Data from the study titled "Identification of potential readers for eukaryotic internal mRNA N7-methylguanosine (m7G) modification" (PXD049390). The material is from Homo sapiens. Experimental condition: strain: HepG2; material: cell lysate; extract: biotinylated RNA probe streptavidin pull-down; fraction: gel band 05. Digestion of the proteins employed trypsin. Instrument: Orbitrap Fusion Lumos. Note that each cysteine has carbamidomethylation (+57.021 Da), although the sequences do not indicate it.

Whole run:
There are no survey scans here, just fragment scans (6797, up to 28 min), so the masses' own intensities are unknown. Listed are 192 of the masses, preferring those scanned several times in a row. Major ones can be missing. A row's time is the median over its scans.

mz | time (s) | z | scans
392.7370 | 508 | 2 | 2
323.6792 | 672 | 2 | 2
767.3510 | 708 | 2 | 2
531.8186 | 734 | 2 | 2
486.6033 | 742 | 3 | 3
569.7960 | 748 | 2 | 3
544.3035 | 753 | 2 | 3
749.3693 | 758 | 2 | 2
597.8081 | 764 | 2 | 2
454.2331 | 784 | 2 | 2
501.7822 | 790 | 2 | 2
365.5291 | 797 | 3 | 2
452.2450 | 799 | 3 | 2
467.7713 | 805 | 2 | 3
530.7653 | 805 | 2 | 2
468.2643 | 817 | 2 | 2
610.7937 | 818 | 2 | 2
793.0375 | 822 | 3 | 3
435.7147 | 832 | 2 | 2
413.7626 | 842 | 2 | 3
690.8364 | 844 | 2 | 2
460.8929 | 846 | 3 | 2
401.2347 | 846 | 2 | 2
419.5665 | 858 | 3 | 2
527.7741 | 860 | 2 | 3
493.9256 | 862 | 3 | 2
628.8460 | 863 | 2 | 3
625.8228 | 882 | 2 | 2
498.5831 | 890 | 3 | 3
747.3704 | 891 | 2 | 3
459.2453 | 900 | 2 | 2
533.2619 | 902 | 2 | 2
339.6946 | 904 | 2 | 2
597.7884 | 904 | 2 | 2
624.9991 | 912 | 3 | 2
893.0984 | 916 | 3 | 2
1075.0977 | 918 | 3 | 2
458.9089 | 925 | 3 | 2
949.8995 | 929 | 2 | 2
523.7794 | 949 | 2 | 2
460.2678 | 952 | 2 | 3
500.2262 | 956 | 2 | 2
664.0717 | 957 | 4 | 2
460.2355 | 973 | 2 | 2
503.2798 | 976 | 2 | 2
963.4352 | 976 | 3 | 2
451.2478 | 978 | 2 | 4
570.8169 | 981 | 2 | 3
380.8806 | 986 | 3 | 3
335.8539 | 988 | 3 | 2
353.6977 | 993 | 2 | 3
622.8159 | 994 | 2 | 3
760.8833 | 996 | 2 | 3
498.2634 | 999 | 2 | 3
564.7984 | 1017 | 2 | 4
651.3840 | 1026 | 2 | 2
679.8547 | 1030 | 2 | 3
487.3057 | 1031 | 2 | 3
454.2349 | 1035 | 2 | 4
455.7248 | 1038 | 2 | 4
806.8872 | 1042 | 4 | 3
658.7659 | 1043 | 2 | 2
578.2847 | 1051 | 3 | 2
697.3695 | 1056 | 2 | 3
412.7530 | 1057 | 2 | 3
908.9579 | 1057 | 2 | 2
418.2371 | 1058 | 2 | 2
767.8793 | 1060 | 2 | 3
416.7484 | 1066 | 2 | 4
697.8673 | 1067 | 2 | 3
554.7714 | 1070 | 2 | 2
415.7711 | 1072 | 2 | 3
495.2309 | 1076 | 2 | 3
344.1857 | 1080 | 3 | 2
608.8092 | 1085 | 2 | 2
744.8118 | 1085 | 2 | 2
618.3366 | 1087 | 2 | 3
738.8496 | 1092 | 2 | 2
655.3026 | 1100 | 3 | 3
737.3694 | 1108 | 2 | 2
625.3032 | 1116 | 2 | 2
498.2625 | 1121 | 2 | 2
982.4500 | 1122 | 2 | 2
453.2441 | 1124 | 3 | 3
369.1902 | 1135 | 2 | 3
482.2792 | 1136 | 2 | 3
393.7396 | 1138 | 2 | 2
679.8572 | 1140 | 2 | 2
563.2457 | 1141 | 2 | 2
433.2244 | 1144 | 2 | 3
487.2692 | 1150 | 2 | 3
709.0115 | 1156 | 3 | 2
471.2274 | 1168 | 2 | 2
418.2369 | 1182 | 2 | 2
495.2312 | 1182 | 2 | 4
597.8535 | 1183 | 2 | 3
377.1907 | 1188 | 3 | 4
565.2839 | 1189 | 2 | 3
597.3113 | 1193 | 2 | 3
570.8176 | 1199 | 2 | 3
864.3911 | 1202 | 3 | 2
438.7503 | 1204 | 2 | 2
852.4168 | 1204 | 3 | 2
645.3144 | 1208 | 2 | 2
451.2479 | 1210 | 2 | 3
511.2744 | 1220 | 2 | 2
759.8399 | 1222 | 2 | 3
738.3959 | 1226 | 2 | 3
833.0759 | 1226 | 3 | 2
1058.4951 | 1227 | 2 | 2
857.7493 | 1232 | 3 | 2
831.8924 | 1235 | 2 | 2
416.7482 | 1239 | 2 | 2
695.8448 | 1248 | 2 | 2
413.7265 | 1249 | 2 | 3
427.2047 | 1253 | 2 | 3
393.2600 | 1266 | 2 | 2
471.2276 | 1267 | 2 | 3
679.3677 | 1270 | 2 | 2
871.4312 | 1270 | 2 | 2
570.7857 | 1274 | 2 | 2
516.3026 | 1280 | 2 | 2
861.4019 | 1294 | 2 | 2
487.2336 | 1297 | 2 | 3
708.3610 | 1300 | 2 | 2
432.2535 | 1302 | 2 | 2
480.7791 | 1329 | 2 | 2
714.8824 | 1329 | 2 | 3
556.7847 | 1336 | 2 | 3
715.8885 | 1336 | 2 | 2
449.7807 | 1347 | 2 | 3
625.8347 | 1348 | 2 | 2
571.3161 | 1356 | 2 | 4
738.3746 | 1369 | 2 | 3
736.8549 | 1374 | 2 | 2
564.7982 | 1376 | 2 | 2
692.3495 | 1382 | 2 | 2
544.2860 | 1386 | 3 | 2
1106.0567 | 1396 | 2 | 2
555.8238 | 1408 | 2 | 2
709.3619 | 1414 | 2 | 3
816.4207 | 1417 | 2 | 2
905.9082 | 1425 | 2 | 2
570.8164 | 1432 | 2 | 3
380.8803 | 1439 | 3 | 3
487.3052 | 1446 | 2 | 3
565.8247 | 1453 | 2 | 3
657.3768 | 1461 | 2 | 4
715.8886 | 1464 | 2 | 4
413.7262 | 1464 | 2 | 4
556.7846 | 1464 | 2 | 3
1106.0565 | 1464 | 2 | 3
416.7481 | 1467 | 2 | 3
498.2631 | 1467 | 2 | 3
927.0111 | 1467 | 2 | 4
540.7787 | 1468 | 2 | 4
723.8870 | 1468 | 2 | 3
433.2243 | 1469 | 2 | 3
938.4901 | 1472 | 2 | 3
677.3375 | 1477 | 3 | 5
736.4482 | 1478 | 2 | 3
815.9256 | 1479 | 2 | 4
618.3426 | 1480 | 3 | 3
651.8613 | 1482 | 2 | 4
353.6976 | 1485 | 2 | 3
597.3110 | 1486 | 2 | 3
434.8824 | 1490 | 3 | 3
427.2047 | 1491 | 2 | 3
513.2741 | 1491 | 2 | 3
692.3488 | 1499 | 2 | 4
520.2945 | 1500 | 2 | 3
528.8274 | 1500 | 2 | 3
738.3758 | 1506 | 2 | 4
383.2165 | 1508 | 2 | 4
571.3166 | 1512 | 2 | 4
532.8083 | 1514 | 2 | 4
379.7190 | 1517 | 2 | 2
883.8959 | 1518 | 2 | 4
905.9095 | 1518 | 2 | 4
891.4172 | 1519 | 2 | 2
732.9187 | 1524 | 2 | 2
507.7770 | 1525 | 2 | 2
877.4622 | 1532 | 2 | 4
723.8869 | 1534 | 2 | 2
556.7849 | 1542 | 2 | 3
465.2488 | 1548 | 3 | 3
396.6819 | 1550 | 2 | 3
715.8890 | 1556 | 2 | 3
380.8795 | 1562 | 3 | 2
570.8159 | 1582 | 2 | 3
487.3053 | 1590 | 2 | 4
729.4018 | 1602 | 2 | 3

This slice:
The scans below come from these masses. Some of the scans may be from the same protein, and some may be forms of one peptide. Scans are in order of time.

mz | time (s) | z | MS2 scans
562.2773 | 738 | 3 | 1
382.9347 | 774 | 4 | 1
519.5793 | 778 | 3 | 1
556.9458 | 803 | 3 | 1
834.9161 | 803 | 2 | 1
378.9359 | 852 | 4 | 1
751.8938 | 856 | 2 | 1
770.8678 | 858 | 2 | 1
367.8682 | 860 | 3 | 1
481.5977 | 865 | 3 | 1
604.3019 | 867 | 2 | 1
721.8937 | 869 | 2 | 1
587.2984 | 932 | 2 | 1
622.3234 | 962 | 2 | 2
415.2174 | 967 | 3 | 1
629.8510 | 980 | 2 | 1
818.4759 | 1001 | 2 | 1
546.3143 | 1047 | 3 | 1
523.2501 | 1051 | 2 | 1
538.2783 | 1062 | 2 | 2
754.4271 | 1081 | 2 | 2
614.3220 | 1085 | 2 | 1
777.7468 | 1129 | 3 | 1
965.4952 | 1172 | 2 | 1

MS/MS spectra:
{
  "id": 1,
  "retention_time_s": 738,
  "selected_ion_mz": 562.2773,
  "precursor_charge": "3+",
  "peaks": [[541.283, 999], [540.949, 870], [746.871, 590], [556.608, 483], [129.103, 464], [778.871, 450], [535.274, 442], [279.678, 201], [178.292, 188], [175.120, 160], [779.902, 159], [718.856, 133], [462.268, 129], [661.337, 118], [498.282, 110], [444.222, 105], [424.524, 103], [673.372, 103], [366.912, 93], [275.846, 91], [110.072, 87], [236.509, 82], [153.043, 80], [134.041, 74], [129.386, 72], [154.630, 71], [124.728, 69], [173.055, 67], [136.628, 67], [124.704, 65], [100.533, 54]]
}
Rank 1: KGNM(ox)DEAHIDQVRR, good
Fragment assignments:
imm(H) 110.072
y1 175.120
y4++ 279.678
y7++ 462.268
parent-CH4SO+++ 540.949
parent-CH4SO+++ 13C 541.283
parent-NH3+++ 556.608
y5 673.372
y13-CH4SO++ 746.871
y13++ 778.871

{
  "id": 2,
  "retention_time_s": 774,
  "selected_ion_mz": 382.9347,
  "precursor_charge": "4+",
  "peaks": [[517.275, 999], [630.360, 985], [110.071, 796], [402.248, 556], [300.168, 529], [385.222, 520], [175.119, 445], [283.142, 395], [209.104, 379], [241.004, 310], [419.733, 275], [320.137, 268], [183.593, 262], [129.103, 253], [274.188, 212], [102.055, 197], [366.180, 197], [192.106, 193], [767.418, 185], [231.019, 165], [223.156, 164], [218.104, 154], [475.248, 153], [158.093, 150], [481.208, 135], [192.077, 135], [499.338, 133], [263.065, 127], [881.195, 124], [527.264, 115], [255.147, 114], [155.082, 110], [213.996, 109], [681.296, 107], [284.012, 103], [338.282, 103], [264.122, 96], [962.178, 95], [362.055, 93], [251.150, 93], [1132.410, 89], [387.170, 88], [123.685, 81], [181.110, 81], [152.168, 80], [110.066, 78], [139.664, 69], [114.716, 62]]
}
Rank 1: KGNM(ox)DEAHIDQVR, firm
Fragment assignments:
imm(E) 102.055
imm(H) 110.071
y1-NH3 158.093
y1 175.119
internal AH-CO 181.110
internal AH 209.104
internal HI-CO 223.156
internal HI 251.150
y2 274.188
b3-NH3 283.142
b3 300.168
internal HID 366.180
y3-NH3 385.222
y3 402.248
y7++ 419.733
y8-H2O++ 475.248
y4 517.275
y5 630.360
y6 767.418

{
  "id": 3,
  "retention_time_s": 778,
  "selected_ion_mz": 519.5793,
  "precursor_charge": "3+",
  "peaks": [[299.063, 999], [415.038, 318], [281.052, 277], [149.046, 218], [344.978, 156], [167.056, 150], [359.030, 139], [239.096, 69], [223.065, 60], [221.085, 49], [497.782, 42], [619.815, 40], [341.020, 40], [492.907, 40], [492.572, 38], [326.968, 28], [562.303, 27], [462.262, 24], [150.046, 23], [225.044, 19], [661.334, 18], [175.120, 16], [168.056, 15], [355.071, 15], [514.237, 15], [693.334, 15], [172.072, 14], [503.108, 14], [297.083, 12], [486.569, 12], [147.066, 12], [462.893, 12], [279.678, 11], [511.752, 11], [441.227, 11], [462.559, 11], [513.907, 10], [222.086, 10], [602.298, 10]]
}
Compared with scan 1, the neutral mass is about 128.09 Da lighter. Recurring here: that scan's y1, y4++ and y7++.
Rank 1: GNM(ox)DEAHIDQVRR, good
Fragment assignments:
b2 172.072
y1 175.120
y4++ 279.678
y7++ 462.262
y11+++ 462.559
y11+++ 13C 462.893
y8++ 497.782
parent-NH3+++ 513.907
parent-NH3+++ 13C 514.237
y9++ 562.303
y10++ 619.815
y11-CH4SO++ 661.334
y11++ 693.334

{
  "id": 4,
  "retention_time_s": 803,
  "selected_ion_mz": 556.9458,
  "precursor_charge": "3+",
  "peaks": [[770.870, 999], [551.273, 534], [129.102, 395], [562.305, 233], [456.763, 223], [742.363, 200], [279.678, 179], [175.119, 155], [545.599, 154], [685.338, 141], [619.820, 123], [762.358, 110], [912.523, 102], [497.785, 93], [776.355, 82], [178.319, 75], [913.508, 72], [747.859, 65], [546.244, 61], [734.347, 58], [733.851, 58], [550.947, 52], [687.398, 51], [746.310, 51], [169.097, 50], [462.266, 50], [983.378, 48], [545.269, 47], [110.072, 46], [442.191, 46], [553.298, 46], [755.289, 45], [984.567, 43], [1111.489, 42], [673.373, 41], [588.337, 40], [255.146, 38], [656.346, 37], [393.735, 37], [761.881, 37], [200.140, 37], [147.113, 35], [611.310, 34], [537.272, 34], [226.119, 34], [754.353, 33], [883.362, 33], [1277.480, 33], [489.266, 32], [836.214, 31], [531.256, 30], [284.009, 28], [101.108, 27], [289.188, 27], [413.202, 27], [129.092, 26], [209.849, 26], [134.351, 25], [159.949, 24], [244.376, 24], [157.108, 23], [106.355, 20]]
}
Relative to scan 1, this peptide measures about 15.99 Da lighter. The peaks in common include scan 1's y1, y4++, y5 and y7++. Moved by the same mass, divided by the ion's charge: scan 1's y13++ to 770.870.
Rank 1: KGNMDEAHIDQVRR, firm
Fragment assignments:
a1 101.108
imm(H) 110.072
y1-H2O 157.108
b2-NH3 169.097
y1 175.119
y4++ 279.678
y6++ 393.735
b4-H2O 413.202
b8++ 442.191
y7++ 462.266
y8-NH3++ 489.266
y8++ 497.785
b5 546.244
parent-H2O+++ 550.947
parent-NH3+++ 551.273
y9-H2O++ 553.298
y9++ 562.305
y10-NH3++ 611.310
y10++ 619.820
y5-NH3 656.346
y5 673.373
y11++ 685.338
y12-NH3++ 733.851
y12-NH3++ 13C 734.347
y12++ 742.363
b7 746.310
b13++ 747.859
y13-NH3++ 762.358
y13++ 770.870
b8 883.362
b10 1111.489

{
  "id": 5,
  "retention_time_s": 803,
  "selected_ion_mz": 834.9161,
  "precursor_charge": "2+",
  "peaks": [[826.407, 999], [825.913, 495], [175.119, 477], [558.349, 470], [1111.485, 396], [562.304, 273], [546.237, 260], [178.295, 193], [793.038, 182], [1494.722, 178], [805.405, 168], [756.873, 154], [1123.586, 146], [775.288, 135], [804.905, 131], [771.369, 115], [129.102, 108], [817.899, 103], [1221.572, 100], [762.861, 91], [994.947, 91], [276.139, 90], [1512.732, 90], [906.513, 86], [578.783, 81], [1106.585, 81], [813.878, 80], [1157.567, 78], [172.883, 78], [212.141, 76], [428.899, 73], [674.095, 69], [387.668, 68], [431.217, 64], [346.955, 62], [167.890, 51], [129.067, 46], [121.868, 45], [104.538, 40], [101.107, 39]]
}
The same neutral mass as scan 4, at another charge and at about the same time. Shared peaks include scan 4's b5, b10, y1 and y9++.
Rank 1: KGNMDEAHIDQVRR, tentative
Fragment assignments:
a1 101.107
y1 175.119
b5 546.237
y4 558.349
y9++ 562.304
parent-H2O++ 825.913
parent-NH3++ 826.407
y9-NH3 1106.585
b10 1111.485
y9 1123.586
b13 1494.722

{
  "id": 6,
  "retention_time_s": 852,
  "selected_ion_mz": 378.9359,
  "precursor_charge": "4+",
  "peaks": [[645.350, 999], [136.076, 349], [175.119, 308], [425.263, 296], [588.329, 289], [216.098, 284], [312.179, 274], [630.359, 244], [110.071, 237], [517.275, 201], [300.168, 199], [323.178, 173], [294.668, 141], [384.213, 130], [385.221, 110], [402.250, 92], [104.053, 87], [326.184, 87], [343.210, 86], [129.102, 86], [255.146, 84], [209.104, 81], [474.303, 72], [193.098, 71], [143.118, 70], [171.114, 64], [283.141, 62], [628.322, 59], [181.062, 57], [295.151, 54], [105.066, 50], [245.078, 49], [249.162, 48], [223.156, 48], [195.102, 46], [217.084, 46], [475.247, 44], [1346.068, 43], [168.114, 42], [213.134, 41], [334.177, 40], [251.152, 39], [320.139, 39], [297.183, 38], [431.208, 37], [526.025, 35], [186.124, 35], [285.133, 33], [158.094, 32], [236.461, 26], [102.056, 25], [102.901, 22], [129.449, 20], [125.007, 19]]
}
Relative to scan 2, the neutral mass is about 16.00 Da lighter. Recurring here: that scan's b3, y1, y3, y4 and y5.
Rank 1: KGNMDEAHIDQVR, firm
Fragment assignments:
imm(E) 102.056
imm(M) 104.053
imm(H) 110.071
y1-NH3 158.094
b2-H2O 168.114
y1 175.119
b2 186.124
b3-NH3 283.141
b3 300.168
y6++ 384.213
y3-NH3 385.221
y3 402.250
b4 431.208
y8-H2O++ 475.247
y4 517.275
y5 630.359

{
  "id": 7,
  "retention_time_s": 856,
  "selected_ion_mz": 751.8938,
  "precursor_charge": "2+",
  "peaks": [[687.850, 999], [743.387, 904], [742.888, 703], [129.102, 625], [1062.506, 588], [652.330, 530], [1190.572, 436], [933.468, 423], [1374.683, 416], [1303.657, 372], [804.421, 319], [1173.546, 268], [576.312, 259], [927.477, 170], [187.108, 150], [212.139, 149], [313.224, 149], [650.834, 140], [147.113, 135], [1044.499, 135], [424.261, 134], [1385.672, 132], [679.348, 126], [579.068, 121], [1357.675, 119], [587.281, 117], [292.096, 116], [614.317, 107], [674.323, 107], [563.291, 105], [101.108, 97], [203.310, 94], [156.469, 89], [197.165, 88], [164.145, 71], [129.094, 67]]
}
Rank 1: KALQEEIDRESGK, firm
Fragment assignments:
a1 101.108
y1-H2O 129.102
y1 147.113
y2-NH3 187.108
b3 313.224
b4-NH3 424.261
y5 576.312
y10-NH3++ 587.281
y11++ 652.330
y12++ 687.850
parent-H2O++ 742.888
parent-NH3++ 743.387
y7 804.421
b8 927.477
y8 933.468
y9-H2O 1044.499
y9 1062.506
y10-NH3 1173.546
y10 1190.572
y11 1303.657
y12-NH3 1357.675
y12 1374.683

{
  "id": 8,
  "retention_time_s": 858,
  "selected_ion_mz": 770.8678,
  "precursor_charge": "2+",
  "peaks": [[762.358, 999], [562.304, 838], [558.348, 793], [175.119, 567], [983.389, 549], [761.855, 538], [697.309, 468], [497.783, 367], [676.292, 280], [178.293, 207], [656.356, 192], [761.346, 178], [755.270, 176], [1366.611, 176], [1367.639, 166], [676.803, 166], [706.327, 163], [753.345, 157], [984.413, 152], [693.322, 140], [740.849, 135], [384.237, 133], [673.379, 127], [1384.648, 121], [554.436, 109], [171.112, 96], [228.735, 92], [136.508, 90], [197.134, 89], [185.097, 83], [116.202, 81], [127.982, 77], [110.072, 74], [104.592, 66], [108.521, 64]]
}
Against scan 3, the neutral mass is about 16.00 Da lighter. Shared peaks include scan 3's y1, y8++ and y9++.
Rank 1: GNMDEAHIDQVRR, firm
Fragment assignments:
imm(H) 110.072
y1 175.119
internal QVR 384.237
y8++ 497.783
y4 558.348
y9++ 562.304
y5-NH3 656.356
y5 673.379
b7 755.270
parent-H2O++ 761.855
parent-NH3++ 762.358
b9 983.389
b12 1366.611

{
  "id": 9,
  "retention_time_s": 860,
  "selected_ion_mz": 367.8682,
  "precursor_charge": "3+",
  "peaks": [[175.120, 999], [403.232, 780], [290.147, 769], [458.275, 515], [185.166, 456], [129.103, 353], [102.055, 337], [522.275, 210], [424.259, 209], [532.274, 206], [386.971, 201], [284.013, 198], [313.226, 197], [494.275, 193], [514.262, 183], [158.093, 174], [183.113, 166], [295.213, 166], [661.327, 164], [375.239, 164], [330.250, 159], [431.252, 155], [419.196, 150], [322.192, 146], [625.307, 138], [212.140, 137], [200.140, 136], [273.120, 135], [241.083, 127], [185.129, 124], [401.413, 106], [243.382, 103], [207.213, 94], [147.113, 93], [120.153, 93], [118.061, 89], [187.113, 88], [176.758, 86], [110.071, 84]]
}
Compared with scan 7, this peptide measures about 401.19 Da lighter. Recurring here: scan 7's b3. Shifted by that mass: scan 7's y5 to 175.120 (y1 here), y7 to 403.232 (y3 here), y8 to 532.274 (y4 here).
Rank 1: KALQEEIDR, firm
Fragment assignments:
imm(E) 102.055
y1-NH3 158.093
y1 175.120
b2-NH3 183.113
internal AL 185.129
b2 200.140
b4-H2O++ 212.140
y2-NH3 273.120
y2 290.147
b3-H2O 295.213
b3 313.226
y3 403.232
b4-NH3 424.259
y4-H2O 514.262
y4 532.274

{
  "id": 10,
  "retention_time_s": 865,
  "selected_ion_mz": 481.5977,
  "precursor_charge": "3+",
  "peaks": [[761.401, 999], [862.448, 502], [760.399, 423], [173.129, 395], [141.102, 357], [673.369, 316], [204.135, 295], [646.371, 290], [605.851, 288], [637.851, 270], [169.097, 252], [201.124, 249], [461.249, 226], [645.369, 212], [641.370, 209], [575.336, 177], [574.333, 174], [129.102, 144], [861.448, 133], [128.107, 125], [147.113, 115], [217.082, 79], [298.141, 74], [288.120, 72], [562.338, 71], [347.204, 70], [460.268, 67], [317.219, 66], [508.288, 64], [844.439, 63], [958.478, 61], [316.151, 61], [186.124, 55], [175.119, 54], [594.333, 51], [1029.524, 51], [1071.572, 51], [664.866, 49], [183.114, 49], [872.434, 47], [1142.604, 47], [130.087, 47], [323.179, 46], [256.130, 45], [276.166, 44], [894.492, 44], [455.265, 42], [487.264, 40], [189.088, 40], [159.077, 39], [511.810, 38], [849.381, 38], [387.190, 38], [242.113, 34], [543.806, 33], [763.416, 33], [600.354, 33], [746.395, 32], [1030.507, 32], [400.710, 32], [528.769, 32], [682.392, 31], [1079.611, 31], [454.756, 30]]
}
Rank 1: PASTIARPNM(ox)ALGK, firm
Fragment assignments:
y1-H2O 129.102
y1-NH3 130.087
a2 141.102
y1 147.113
b2 169.097
y2-H2O 186.124
y2 204.135
b3 256.130
y3 317.219
b9++ 454.756
y9-CH4SO++ 455.265
parent-CH4SO+++ 460.268
y9++ 487.264
y10-CH4SO++ 511.810
y10++ 543.806
y11-CH4SO++ 562.338
y11++ 594.333
y12-CH4SO++ 605.851
y12++ 637.851
y13-CH4SO++ 641.370
y13++ 673.369
y7-CH4SO 682.392
y7 746.395

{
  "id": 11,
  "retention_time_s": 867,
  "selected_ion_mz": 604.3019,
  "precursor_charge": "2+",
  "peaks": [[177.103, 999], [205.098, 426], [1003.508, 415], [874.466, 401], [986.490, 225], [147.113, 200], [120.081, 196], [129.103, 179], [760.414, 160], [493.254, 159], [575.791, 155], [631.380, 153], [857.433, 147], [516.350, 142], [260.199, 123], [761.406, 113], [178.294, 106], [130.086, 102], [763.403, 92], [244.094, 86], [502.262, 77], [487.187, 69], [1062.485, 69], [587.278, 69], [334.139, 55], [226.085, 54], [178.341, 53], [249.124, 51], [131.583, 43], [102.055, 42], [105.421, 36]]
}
Rank 1: GFENEDQKLK, firm
Fragment assignments:
imm(E) 102.055
imm(F) 120.081
y1-H2O 129.103
y1-NH3 130.086
y1 147.113
a2 177.103
b2 205.098
internal EN-H2O 226.085
internal EN 244.094
y2 260.199
b3 334.139
y8-H2O++ 493.254
y8++ 502.262
y4 516.350
y9++ 575.791
y5 631.380
y6 760.414
y7-NH3 857.433
y7 874.466
y8-NH3 986.490
y8 1003.508

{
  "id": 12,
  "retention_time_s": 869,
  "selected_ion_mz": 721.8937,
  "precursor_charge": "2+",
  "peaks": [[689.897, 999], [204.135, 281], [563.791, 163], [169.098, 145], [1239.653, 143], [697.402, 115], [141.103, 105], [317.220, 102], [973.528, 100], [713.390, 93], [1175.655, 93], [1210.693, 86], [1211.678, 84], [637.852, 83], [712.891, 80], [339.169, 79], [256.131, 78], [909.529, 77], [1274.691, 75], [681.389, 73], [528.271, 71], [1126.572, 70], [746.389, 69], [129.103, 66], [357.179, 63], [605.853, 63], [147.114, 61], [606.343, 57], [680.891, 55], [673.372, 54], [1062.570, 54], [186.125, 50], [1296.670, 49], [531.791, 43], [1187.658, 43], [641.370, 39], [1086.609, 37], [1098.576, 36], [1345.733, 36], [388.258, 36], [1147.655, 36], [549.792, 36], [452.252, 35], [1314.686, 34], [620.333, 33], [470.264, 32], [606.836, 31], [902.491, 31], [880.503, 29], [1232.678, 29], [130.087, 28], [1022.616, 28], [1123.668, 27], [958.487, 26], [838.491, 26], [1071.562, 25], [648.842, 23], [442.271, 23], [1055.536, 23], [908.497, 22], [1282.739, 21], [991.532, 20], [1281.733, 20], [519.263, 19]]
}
The same neutral mass as scan 10, in a different charge state and at about the same time. Recurring here: scan 10's b2, b3, y1, y2, y3, y7, y12++ and y13++.
Rank 1: PASTIARPNM(ox)ALGK, firm
Fragment assignments:
y1-H2O 129.103
y1-NH3 130.087
a2 141.103
y1 147.114
b2 169.098
y2-H2O 186.125
y2 204.135
b3 256.131
y3 317.220
b4-H2O 339.169
b4 357.179
y4 388.258
a5 442.271
b5-H2O 452.252
b5 470.264
b10-H2O++ 519.263
b10++ 528.271
b11++ 563.791
y12-CH4SO++ 605.853
b12++ 620.333
y12++ 637.852
y13-CH4SO++ 641.370
b13++ 648.842
y13++ 673.372
parent-CH4SO++ 689.897
b7 697.402
parent-H2O++ 712.891
parent-NH3++ 713.390
y7 746.389
y8-CH4SO 838.491
a9 880.503
y8 902.491
b9 908.497
y9-CH4SO 909.529
y9 973.528
b10-CH4SO 991.532
y10-CH4SO 1022.616
b10 1055.536
b11-CH4SO 1062.570
y10 1086.609
a11 1098.576
y11-CH4SO 1123.668
b11 1126.572
b12-CH4SO 1175.655
y11 1187.658
y12-CH4SO 1210.693
b13-CH4SO 1232.678
b12 1239.653
y12 1274.691
y13-CH4SO 1281.733
y13-CH4SO 13C 1282.739
b13 1296.670
y13 1345.733

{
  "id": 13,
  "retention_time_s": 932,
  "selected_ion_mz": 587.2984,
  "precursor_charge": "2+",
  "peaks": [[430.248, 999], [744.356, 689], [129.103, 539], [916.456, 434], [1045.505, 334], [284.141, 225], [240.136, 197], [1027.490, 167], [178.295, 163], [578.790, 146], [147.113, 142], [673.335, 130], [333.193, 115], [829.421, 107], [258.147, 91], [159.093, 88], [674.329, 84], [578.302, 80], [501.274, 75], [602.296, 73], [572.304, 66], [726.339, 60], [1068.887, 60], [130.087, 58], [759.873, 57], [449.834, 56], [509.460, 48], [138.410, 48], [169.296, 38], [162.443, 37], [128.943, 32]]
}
Rank 1: KESGVAGDPWK, firm
Fragment assignments:
y1-H2O 129.103
y1-NH3 130.087
y1 147.113
imm(W) 159.093
b2-H2O 240.136
b2 258.147
internal PW 284.141
y2 333.193
y3 430.248
b5 501.274
b6 572.304
parent-H2O++ 578.302
parent-NH3++ 578.790
y5 602.296
y6 673.335
b8-H2O 726.339
b8 744.356
y8 829.421
y9 916.456
b10 1027.490
y10 1045.505

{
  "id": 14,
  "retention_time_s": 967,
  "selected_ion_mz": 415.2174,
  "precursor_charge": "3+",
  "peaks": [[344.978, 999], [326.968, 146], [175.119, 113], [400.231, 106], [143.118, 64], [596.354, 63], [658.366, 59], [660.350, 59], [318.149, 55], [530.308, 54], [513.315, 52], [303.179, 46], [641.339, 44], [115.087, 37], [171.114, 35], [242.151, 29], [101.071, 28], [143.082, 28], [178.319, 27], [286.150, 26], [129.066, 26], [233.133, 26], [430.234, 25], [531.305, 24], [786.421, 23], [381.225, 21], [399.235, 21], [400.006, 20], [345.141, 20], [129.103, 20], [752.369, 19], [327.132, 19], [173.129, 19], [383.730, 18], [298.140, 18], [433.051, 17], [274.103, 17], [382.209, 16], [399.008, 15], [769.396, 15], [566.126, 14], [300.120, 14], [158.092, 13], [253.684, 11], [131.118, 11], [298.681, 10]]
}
Rank 1: AADSLQQNLQR, firm
Fragment assignments:
imm(Q) 101.071
a2 115.087
b2 143.082
y1-NH3 158.092
y1 175.119
internal ADS 274.103
y2-NH3 286.150
y2 303.179
b4-H2O 327.132
b4 345.141
y3-NH3 399.235
y4 530.308
y5-NH3 641.339
y5 658.366
y6-NH3 769.396
y6 786.421

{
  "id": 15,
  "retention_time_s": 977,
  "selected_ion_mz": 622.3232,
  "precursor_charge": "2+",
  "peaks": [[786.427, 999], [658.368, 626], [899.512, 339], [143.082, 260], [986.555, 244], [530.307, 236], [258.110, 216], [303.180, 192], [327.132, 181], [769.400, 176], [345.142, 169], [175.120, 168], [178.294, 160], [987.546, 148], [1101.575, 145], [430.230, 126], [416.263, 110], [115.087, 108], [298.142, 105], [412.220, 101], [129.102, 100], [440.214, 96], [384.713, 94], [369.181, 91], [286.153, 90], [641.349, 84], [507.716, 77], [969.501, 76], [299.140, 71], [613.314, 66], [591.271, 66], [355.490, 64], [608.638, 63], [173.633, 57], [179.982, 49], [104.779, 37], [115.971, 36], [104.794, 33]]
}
The same neutral mass as scan 14, in a different charge state and at about the same time. The peaks in common include scan 14's b2, b4, y1, y2, y4, y5 and y6.
Rank 1: AADSLQQNLQR, firm
Fragment assignments:
a2 115.087
b2 143.082
y1 175.120
b3 258.110
y2-NH3 286.153
y2 303.180
b4-H2O 327.132
b4 345.142
y3 416.263
b5-H2O 440.214
y4 530.307
parent-H2O++ 613.314
y5-NH3 641.349
y5 658.368
y6-NH3 769.400
y6 786.427
y7 899.512
y8 986.555
y9 1101.575

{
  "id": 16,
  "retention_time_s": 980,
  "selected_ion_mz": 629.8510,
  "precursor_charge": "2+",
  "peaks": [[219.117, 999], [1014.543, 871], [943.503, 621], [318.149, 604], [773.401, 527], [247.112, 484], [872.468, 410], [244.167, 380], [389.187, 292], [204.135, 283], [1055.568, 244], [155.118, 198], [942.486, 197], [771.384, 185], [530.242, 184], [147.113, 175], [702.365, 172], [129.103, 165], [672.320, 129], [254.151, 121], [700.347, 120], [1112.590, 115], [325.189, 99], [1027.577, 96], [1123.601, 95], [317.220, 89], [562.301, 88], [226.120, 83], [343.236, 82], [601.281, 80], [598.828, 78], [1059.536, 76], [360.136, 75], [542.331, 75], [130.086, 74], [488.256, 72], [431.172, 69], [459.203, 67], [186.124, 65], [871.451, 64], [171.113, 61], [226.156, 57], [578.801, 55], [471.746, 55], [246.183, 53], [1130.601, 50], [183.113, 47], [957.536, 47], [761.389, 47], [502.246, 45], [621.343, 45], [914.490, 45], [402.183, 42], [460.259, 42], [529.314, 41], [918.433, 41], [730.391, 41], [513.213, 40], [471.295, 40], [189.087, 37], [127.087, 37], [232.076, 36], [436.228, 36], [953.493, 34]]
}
Relative to scan 10, this peptide measures about 184.08 Da lighter. Shared peaks include that scan's y1, y2 and y3.
Rank 1: STIARPNMALGK, firm
Fragment assignments:
y1-H2O 129.103
y1-NH3 130.086
y1 147.113
y2-H2O 186.124
b2 189.087
y2 204.135
y3 317.220
b8++ 436.228
b9++ 471.746
b5 529.314
parent-NH3++ 621.343
y7 730.391
b8 871.451
a9 914.490
b9 942.486
y9 957.536
a10 1027.577
b10 1055.568
b11 1112.590

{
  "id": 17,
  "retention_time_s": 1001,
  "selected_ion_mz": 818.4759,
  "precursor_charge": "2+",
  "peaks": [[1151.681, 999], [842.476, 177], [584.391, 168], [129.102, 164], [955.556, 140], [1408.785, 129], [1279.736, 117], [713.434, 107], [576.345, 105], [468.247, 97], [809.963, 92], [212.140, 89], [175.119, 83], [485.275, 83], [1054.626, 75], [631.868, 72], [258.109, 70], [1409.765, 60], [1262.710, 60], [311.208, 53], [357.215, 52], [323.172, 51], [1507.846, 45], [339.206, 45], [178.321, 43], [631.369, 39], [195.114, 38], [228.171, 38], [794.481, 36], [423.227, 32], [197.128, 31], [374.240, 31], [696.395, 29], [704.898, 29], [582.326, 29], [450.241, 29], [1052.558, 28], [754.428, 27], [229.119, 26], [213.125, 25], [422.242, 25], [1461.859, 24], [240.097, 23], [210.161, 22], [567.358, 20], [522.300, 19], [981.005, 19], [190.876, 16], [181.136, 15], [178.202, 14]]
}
Rank 1: KVEQPVIEEPALKR, firm
Fragment assignments:
y1 175.119
internal PV 197.128
b2-H2O 210.161
b2 228.171
internal VE 229.119
internal EQ-H2O 240.097
internal EQ 258.109
b3-H2O 339.206
b3 357.215
b4-NH3 468.247
b4 485.275
y5-NH3 567.358
y10++ 576.345
b5 582.326
y5 584.391
y11-H2O++ 631.369
y11-NH3++ 631.868
y12++ 704.898
y6 713.434
y13++ 754.428
b7 794.481
parent-NH3++ 809.963
y7 842.476
y8 955.556
b9 1052.558
y9 1054.626
y10 1151.681
y11-NH3 1262.710
y11 1279.736
y12 1408.785
y13 1507.846

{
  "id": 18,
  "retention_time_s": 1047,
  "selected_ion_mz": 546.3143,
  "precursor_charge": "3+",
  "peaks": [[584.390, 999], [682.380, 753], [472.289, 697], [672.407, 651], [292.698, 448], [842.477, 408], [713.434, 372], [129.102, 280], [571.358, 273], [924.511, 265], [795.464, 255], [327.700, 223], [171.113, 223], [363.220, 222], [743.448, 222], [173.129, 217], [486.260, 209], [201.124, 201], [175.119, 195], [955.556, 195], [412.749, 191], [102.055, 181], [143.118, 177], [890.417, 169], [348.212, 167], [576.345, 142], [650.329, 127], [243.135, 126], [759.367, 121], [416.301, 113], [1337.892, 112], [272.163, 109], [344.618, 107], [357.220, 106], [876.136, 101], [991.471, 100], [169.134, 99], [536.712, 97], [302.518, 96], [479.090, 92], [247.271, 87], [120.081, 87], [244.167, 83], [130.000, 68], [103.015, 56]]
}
Against scan 17, the neutral mass is about 0.98 Da heavier. Shared peaks include scan 17's b3, y1, y5, y6, y7, y8 and y10++. Moved by the same mass: that scan's b4 to 486.260, b7 to 795.464.
Rank 1: KVEQ(deam)PVIEEPALKR, good
Fragment assignments:
imm(E) 102.055
y1 175.119
internal IE 243.135
y5++ 292.698
y6-H2O++ 348.212
b3 357.220
y3 416.301
b4 486.260
y10++ 576.345
y5 584.390
b6 682.380
y6 713.434
b7 795.464
y7 842.477
b8 924.511
y8 955.556

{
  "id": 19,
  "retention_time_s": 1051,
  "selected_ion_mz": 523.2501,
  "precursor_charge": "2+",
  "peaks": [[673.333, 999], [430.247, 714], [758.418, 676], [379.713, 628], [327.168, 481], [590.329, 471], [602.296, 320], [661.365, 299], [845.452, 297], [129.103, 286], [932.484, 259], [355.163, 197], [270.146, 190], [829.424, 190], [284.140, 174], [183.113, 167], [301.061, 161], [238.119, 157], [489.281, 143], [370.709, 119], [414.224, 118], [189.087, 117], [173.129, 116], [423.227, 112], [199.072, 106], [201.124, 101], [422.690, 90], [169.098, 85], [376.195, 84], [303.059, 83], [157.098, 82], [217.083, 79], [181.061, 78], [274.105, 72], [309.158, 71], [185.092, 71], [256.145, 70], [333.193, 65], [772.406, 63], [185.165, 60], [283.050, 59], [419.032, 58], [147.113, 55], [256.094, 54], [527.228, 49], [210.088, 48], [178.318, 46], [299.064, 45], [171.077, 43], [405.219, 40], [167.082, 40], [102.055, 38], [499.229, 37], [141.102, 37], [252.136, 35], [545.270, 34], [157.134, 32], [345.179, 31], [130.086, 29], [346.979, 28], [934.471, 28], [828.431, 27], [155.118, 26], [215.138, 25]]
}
Against scan 13, this peptide measures about 128.10 Da lighter. The peaks in common include scan 13's y1, y2, y3, y5, y6 and y8.
Rank 1: ESGVAGDPWK, firm
Fragment assignments:
a1 102.055
y1-H2O 129.103
y1-NH3 130.086
y1 147.113
a2 189.087
b2-H2O 199.072
b2 217.083
b3-H2O 256.094
b3 274.105
y2 333.193
b4-H2O 355.163
y3 430.247
y4 545.270
y5 602.296
y6 673.333
y7 772.406
y8 829.424
Probable co-eluting peptide: LSSPATLNSR [z=2] - b2 201.124, y3 376.195, y4 489.281, y5 590.329, y6 661.365, y7 758.418, y8 845.452, y9 932.484

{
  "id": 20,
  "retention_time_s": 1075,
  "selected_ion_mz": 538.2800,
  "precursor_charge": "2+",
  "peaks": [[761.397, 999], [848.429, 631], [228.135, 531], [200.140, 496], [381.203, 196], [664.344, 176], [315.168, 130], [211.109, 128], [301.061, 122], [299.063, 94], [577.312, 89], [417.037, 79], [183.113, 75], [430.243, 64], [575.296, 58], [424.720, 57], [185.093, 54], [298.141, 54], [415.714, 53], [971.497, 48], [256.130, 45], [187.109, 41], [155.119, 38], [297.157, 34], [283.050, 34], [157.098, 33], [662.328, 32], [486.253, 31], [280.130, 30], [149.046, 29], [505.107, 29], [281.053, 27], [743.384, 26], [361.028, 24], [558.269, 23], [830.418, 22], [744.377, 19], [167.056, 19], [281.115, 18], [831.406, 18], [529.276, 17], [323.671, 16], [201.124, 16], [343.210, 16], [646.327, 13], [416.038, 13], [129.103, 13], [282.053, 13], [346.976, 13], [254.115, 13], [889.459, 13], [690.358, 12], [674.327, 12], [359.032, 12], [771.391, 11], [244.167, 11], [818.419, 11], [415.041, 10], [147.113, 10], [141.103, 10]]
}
Rank 1: NLSPSFSRPA, firm
Fragment assignments:
internal SP-CO 157.098
internal LS-H2O 183.113
internal SP 185.093
y2 187.109
a2 200.140
internal LS 201.124
b2-NH3 211.109
b2 228.135
b3-H2O 297.157
b3-NH3 298.141
b3 315.168
y6-H2O++ 323.671
y3 343.210
y7++ 381.203
y8-H2O++ 415.714
y8++ 424.720
y4 430.243
parent-H2O++ 529.276
internal PSFSR 575.296
y5 577.312
b6 646.327
y6 664.344
y7-H2O 743.384
y7-NH3 744.377
y7 761.397
y8-H2O 830.418
y8-NH3 831.406
y8 848.429
b8 889.459

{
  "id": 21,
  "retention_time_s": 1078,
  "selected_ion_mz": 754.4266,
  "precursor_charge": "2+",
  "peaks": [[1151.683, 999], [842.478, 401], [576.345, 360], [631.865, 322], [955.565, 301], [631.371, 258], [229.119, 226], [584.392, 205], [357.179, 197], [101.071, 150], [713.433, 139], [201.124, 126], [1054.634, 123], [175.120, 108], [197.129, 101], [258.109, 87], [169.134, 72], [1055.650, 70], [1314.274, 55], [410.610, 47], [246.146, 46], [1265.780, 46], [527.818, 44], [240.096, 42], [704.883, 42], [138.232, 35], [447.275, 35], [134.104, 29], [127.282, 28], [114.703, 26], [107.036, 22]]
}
Compared with scan 17, the neutral mass is about 128.10 Da lighter. The peaks in common include scan 17's y1, y5, y6, y7, y8, y9, y10 and y10++. Moved by the same mass: that scan's b3 to 229.119 (b2 here), b4 to 357.179 (b3 here).
Rank 1: VEQPVIEEPALKR, firm
Fragment assignments:
imm(Q) 101.071
internal PV-CO 169.134
y1 175.120
internal PV 197.129
a2 201.124
b2 229.119
internal EQ 258.109
b3 357.179
y9++ 527.818
y10++ 576.345
y5 584.392
y11-H2O++ 631.371
y11-NH3++ 631.865
y6 713.433
y7 842.478
y8 955.565
y9 1054.634
y10 1151.683

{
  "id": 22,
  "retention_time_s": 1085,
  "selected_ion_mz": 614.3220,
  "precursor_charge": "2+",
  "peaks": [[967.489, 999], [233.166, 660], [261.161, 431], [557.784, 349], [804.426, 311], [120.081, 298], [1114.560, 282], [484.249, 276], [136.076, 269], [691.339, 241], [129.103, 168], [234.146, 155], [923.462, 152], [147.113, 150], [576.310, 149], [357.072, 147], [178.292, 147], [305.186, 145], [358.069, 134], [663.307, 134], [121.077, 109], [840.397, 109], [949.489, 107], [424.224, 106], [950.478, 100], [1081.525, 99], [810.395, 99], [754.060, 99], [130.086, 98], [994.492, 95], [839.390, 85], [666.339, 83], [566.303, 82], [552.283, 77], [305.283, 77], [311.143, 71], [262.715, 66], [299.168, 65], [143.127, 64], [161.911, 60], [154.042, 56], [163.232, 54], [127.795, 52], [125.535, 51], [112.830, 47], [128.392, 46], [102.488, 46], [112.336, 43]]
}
Rank 1: IFYIDRN(deam)ASK, firm
Fragment assignments:
imm(F) 120.081
y1-H2O 129.103
y1-NH3 130.086
imm(Y) 136.076
y1 147.113
a2 233.166
y2 234.146
b2 261.161
y3 305.186
b3 424.224
y8++ 484.249
y9++ 557.784
y5 576.310
y6 691.339
y7 804.426
b7 923.462
y8-H2O 949.489
y8 967.489
b8 994.492
b9 1081.525
y9 1114.560

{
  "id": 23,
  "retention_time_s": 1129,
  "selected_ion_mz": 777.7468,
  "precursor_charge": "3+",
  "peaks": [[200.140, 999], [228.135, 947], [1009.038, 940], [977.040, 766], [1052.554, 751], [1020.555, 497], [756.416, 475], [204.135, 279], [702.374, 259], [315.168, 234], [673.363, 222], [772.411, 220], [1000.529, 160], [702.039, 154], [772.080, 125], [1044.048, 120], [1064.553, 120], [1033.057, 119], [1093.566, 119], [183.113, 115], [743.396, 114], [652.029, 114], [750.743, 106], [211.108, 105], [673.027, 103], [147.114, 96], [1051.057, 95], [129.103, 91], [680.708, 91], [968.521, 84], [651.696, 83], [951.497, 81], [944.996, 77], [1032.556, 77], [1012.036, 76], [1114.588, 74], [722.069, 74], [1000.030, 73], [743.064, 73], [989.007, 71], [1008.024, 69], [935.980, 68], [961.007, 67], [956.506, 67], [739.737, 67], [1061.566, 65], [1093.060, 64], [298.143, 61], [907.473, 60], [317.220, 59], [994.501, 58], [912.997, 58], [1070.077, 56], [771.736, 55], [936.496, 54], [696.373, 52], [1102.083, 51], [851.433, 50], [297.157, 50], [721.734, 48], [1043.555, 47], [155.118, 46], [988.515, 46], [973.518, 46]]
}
Against scan 12, this peptide measures about 888.45 Da heavier. Shared peaks include that scan's y1, y2, y3, y9 and y13++. Moved by the same mass, divided by the ion's charge: that scan's b11++ to 1008.024 (b19++ here), b12++ to 1064.553 (b20++ here), b13++ to 1093.060 (b21++ here).
Rank 1: NLSPSFSRPASTIARPNM(ox)ALGK, good
Fragment assignments:
y1-H2O 129.103
y1 147.114
a2 200.140
y2 204.135
b2-NH3 211.108
b2 228.135
b3-H2O 297.157
b3-NH3 298.143
b3 315.168
y3 317.220
y19+++ 673.027
y13++ 673.363
y20+++ 702.039
y20+++ 13C 702.374
y21+++ 739.737
parent-CH4SO+++ 756.416
parent-H2O+++ 771.736
parent-NH3+++ 772.080
parent-NH3+++ 13C 772.411
y18-H2O++ 951.497
y9-NH3 956.506
y9 973.518
y19-CH4SO++ 977.040
y19-H2O++ 1000.030
y19-NH3++ 1000.529
b19++ 1008.024
y19++ 1009.038
y20-CH4SO++ 1020.555
y20-H2O++ 1043.555
y20-NH3++ 1044.048
y20++ 1052.554
b20++ 1064.553
b21++ 1093.060
b21++ 13C 1093.566

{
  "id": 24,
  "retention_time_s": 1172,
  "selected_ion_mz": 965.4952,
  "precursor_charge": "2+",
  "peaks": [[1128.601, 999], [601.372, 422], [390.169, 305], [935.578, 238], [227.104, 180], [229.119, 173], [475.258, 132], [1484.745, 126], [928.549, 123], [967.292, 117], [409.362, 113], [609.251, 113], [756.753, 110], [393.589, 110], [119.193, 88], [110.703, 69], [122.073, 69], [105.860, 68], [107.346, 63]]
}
Rank 1: VEAPEYIPISDDPKASAK, tentative
Fragment assignments:
internal PE 227.104
b2 229.119
internal PEY 390.169
y6 601.372
y11 1128.601

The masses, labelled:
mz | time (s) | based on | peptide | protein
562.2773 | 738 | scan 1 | KGNM(ox)DEAHIDQVRR | KNOP1
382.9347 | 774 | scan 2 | KGNM(ox)DEAHIDQVR | KNOP1
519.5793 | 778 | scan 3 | GNM(ox)DEAHIDQVRR | KNOP1
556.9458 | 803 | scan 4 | KGNMDEAHIDQVRR | KNOP1
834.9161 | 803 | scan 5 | KGNMDEAHIDQVRR (uncertain) | KNOP1, if the peptide is right
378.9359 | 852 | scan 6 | KGNMDEAHIDQVR | KNOP1
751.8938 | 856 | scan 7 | KALQEEIDRESGK | KNOP1
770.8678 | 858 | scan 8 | GNMDEAHIDQVRR | KNOP1
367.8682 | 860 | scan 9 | KALQEEIDR | KNOP1
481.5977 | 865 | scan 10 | PASTIARPNM(ox)ALGK | KNOP1
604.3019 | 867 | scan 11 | GFENEDQKLK | KNOP1
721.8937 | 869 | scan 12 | PASTIARPNM(ox)ALGK | KNOP1
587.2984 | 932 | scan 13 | KESGVAGDPWK | KNOP1
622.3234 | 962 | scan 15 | AADSLQQNLQR | KNOP1
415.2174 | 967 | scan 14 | AADSLQQNLQR | KNOP1
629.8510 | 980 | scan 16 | STIARPNMALGK | KNOP1
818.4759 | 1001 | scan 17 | KVEQPVIEEPALKR | KNOP1
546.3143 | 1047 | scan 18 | KVEQ(deam)PVIEEPALKR | KNOP1
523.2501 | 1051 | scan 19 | ESGVAGDPWK | KNOP1
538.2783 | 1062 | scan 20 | NLSPSFSRPA | KNOP1
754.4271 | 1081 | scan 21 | VEQPVIEEPALKR | KNOP1
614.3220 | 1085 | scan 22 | IFYIDRN(deam)ASK | KNOP1
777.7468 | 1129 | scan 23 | NLSPSFSRPASTIARPNM(ox)ALGK | KNOP1
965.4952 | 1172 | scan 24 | VEAPEYIPISDDPKASAK (uncertain) | KNOP1, if the peptide is right

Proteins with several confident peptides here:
- Scans 1, 2, 3, 4, 6, 7, 8, 9, 10, 11, 12, 13, 14, 15, 16, 17, 18, 19, 20, 21, 22 and 23: 16 peptides of Lysine-rich nucleolar protein 1 (KNOP1, Q1ED39). These scans cover residues 275-288, 295-305, 319-345, 366-375, 385-406, 408-418 and 443-452 of its 458 residues. Scans 5 and 24 may belong here too.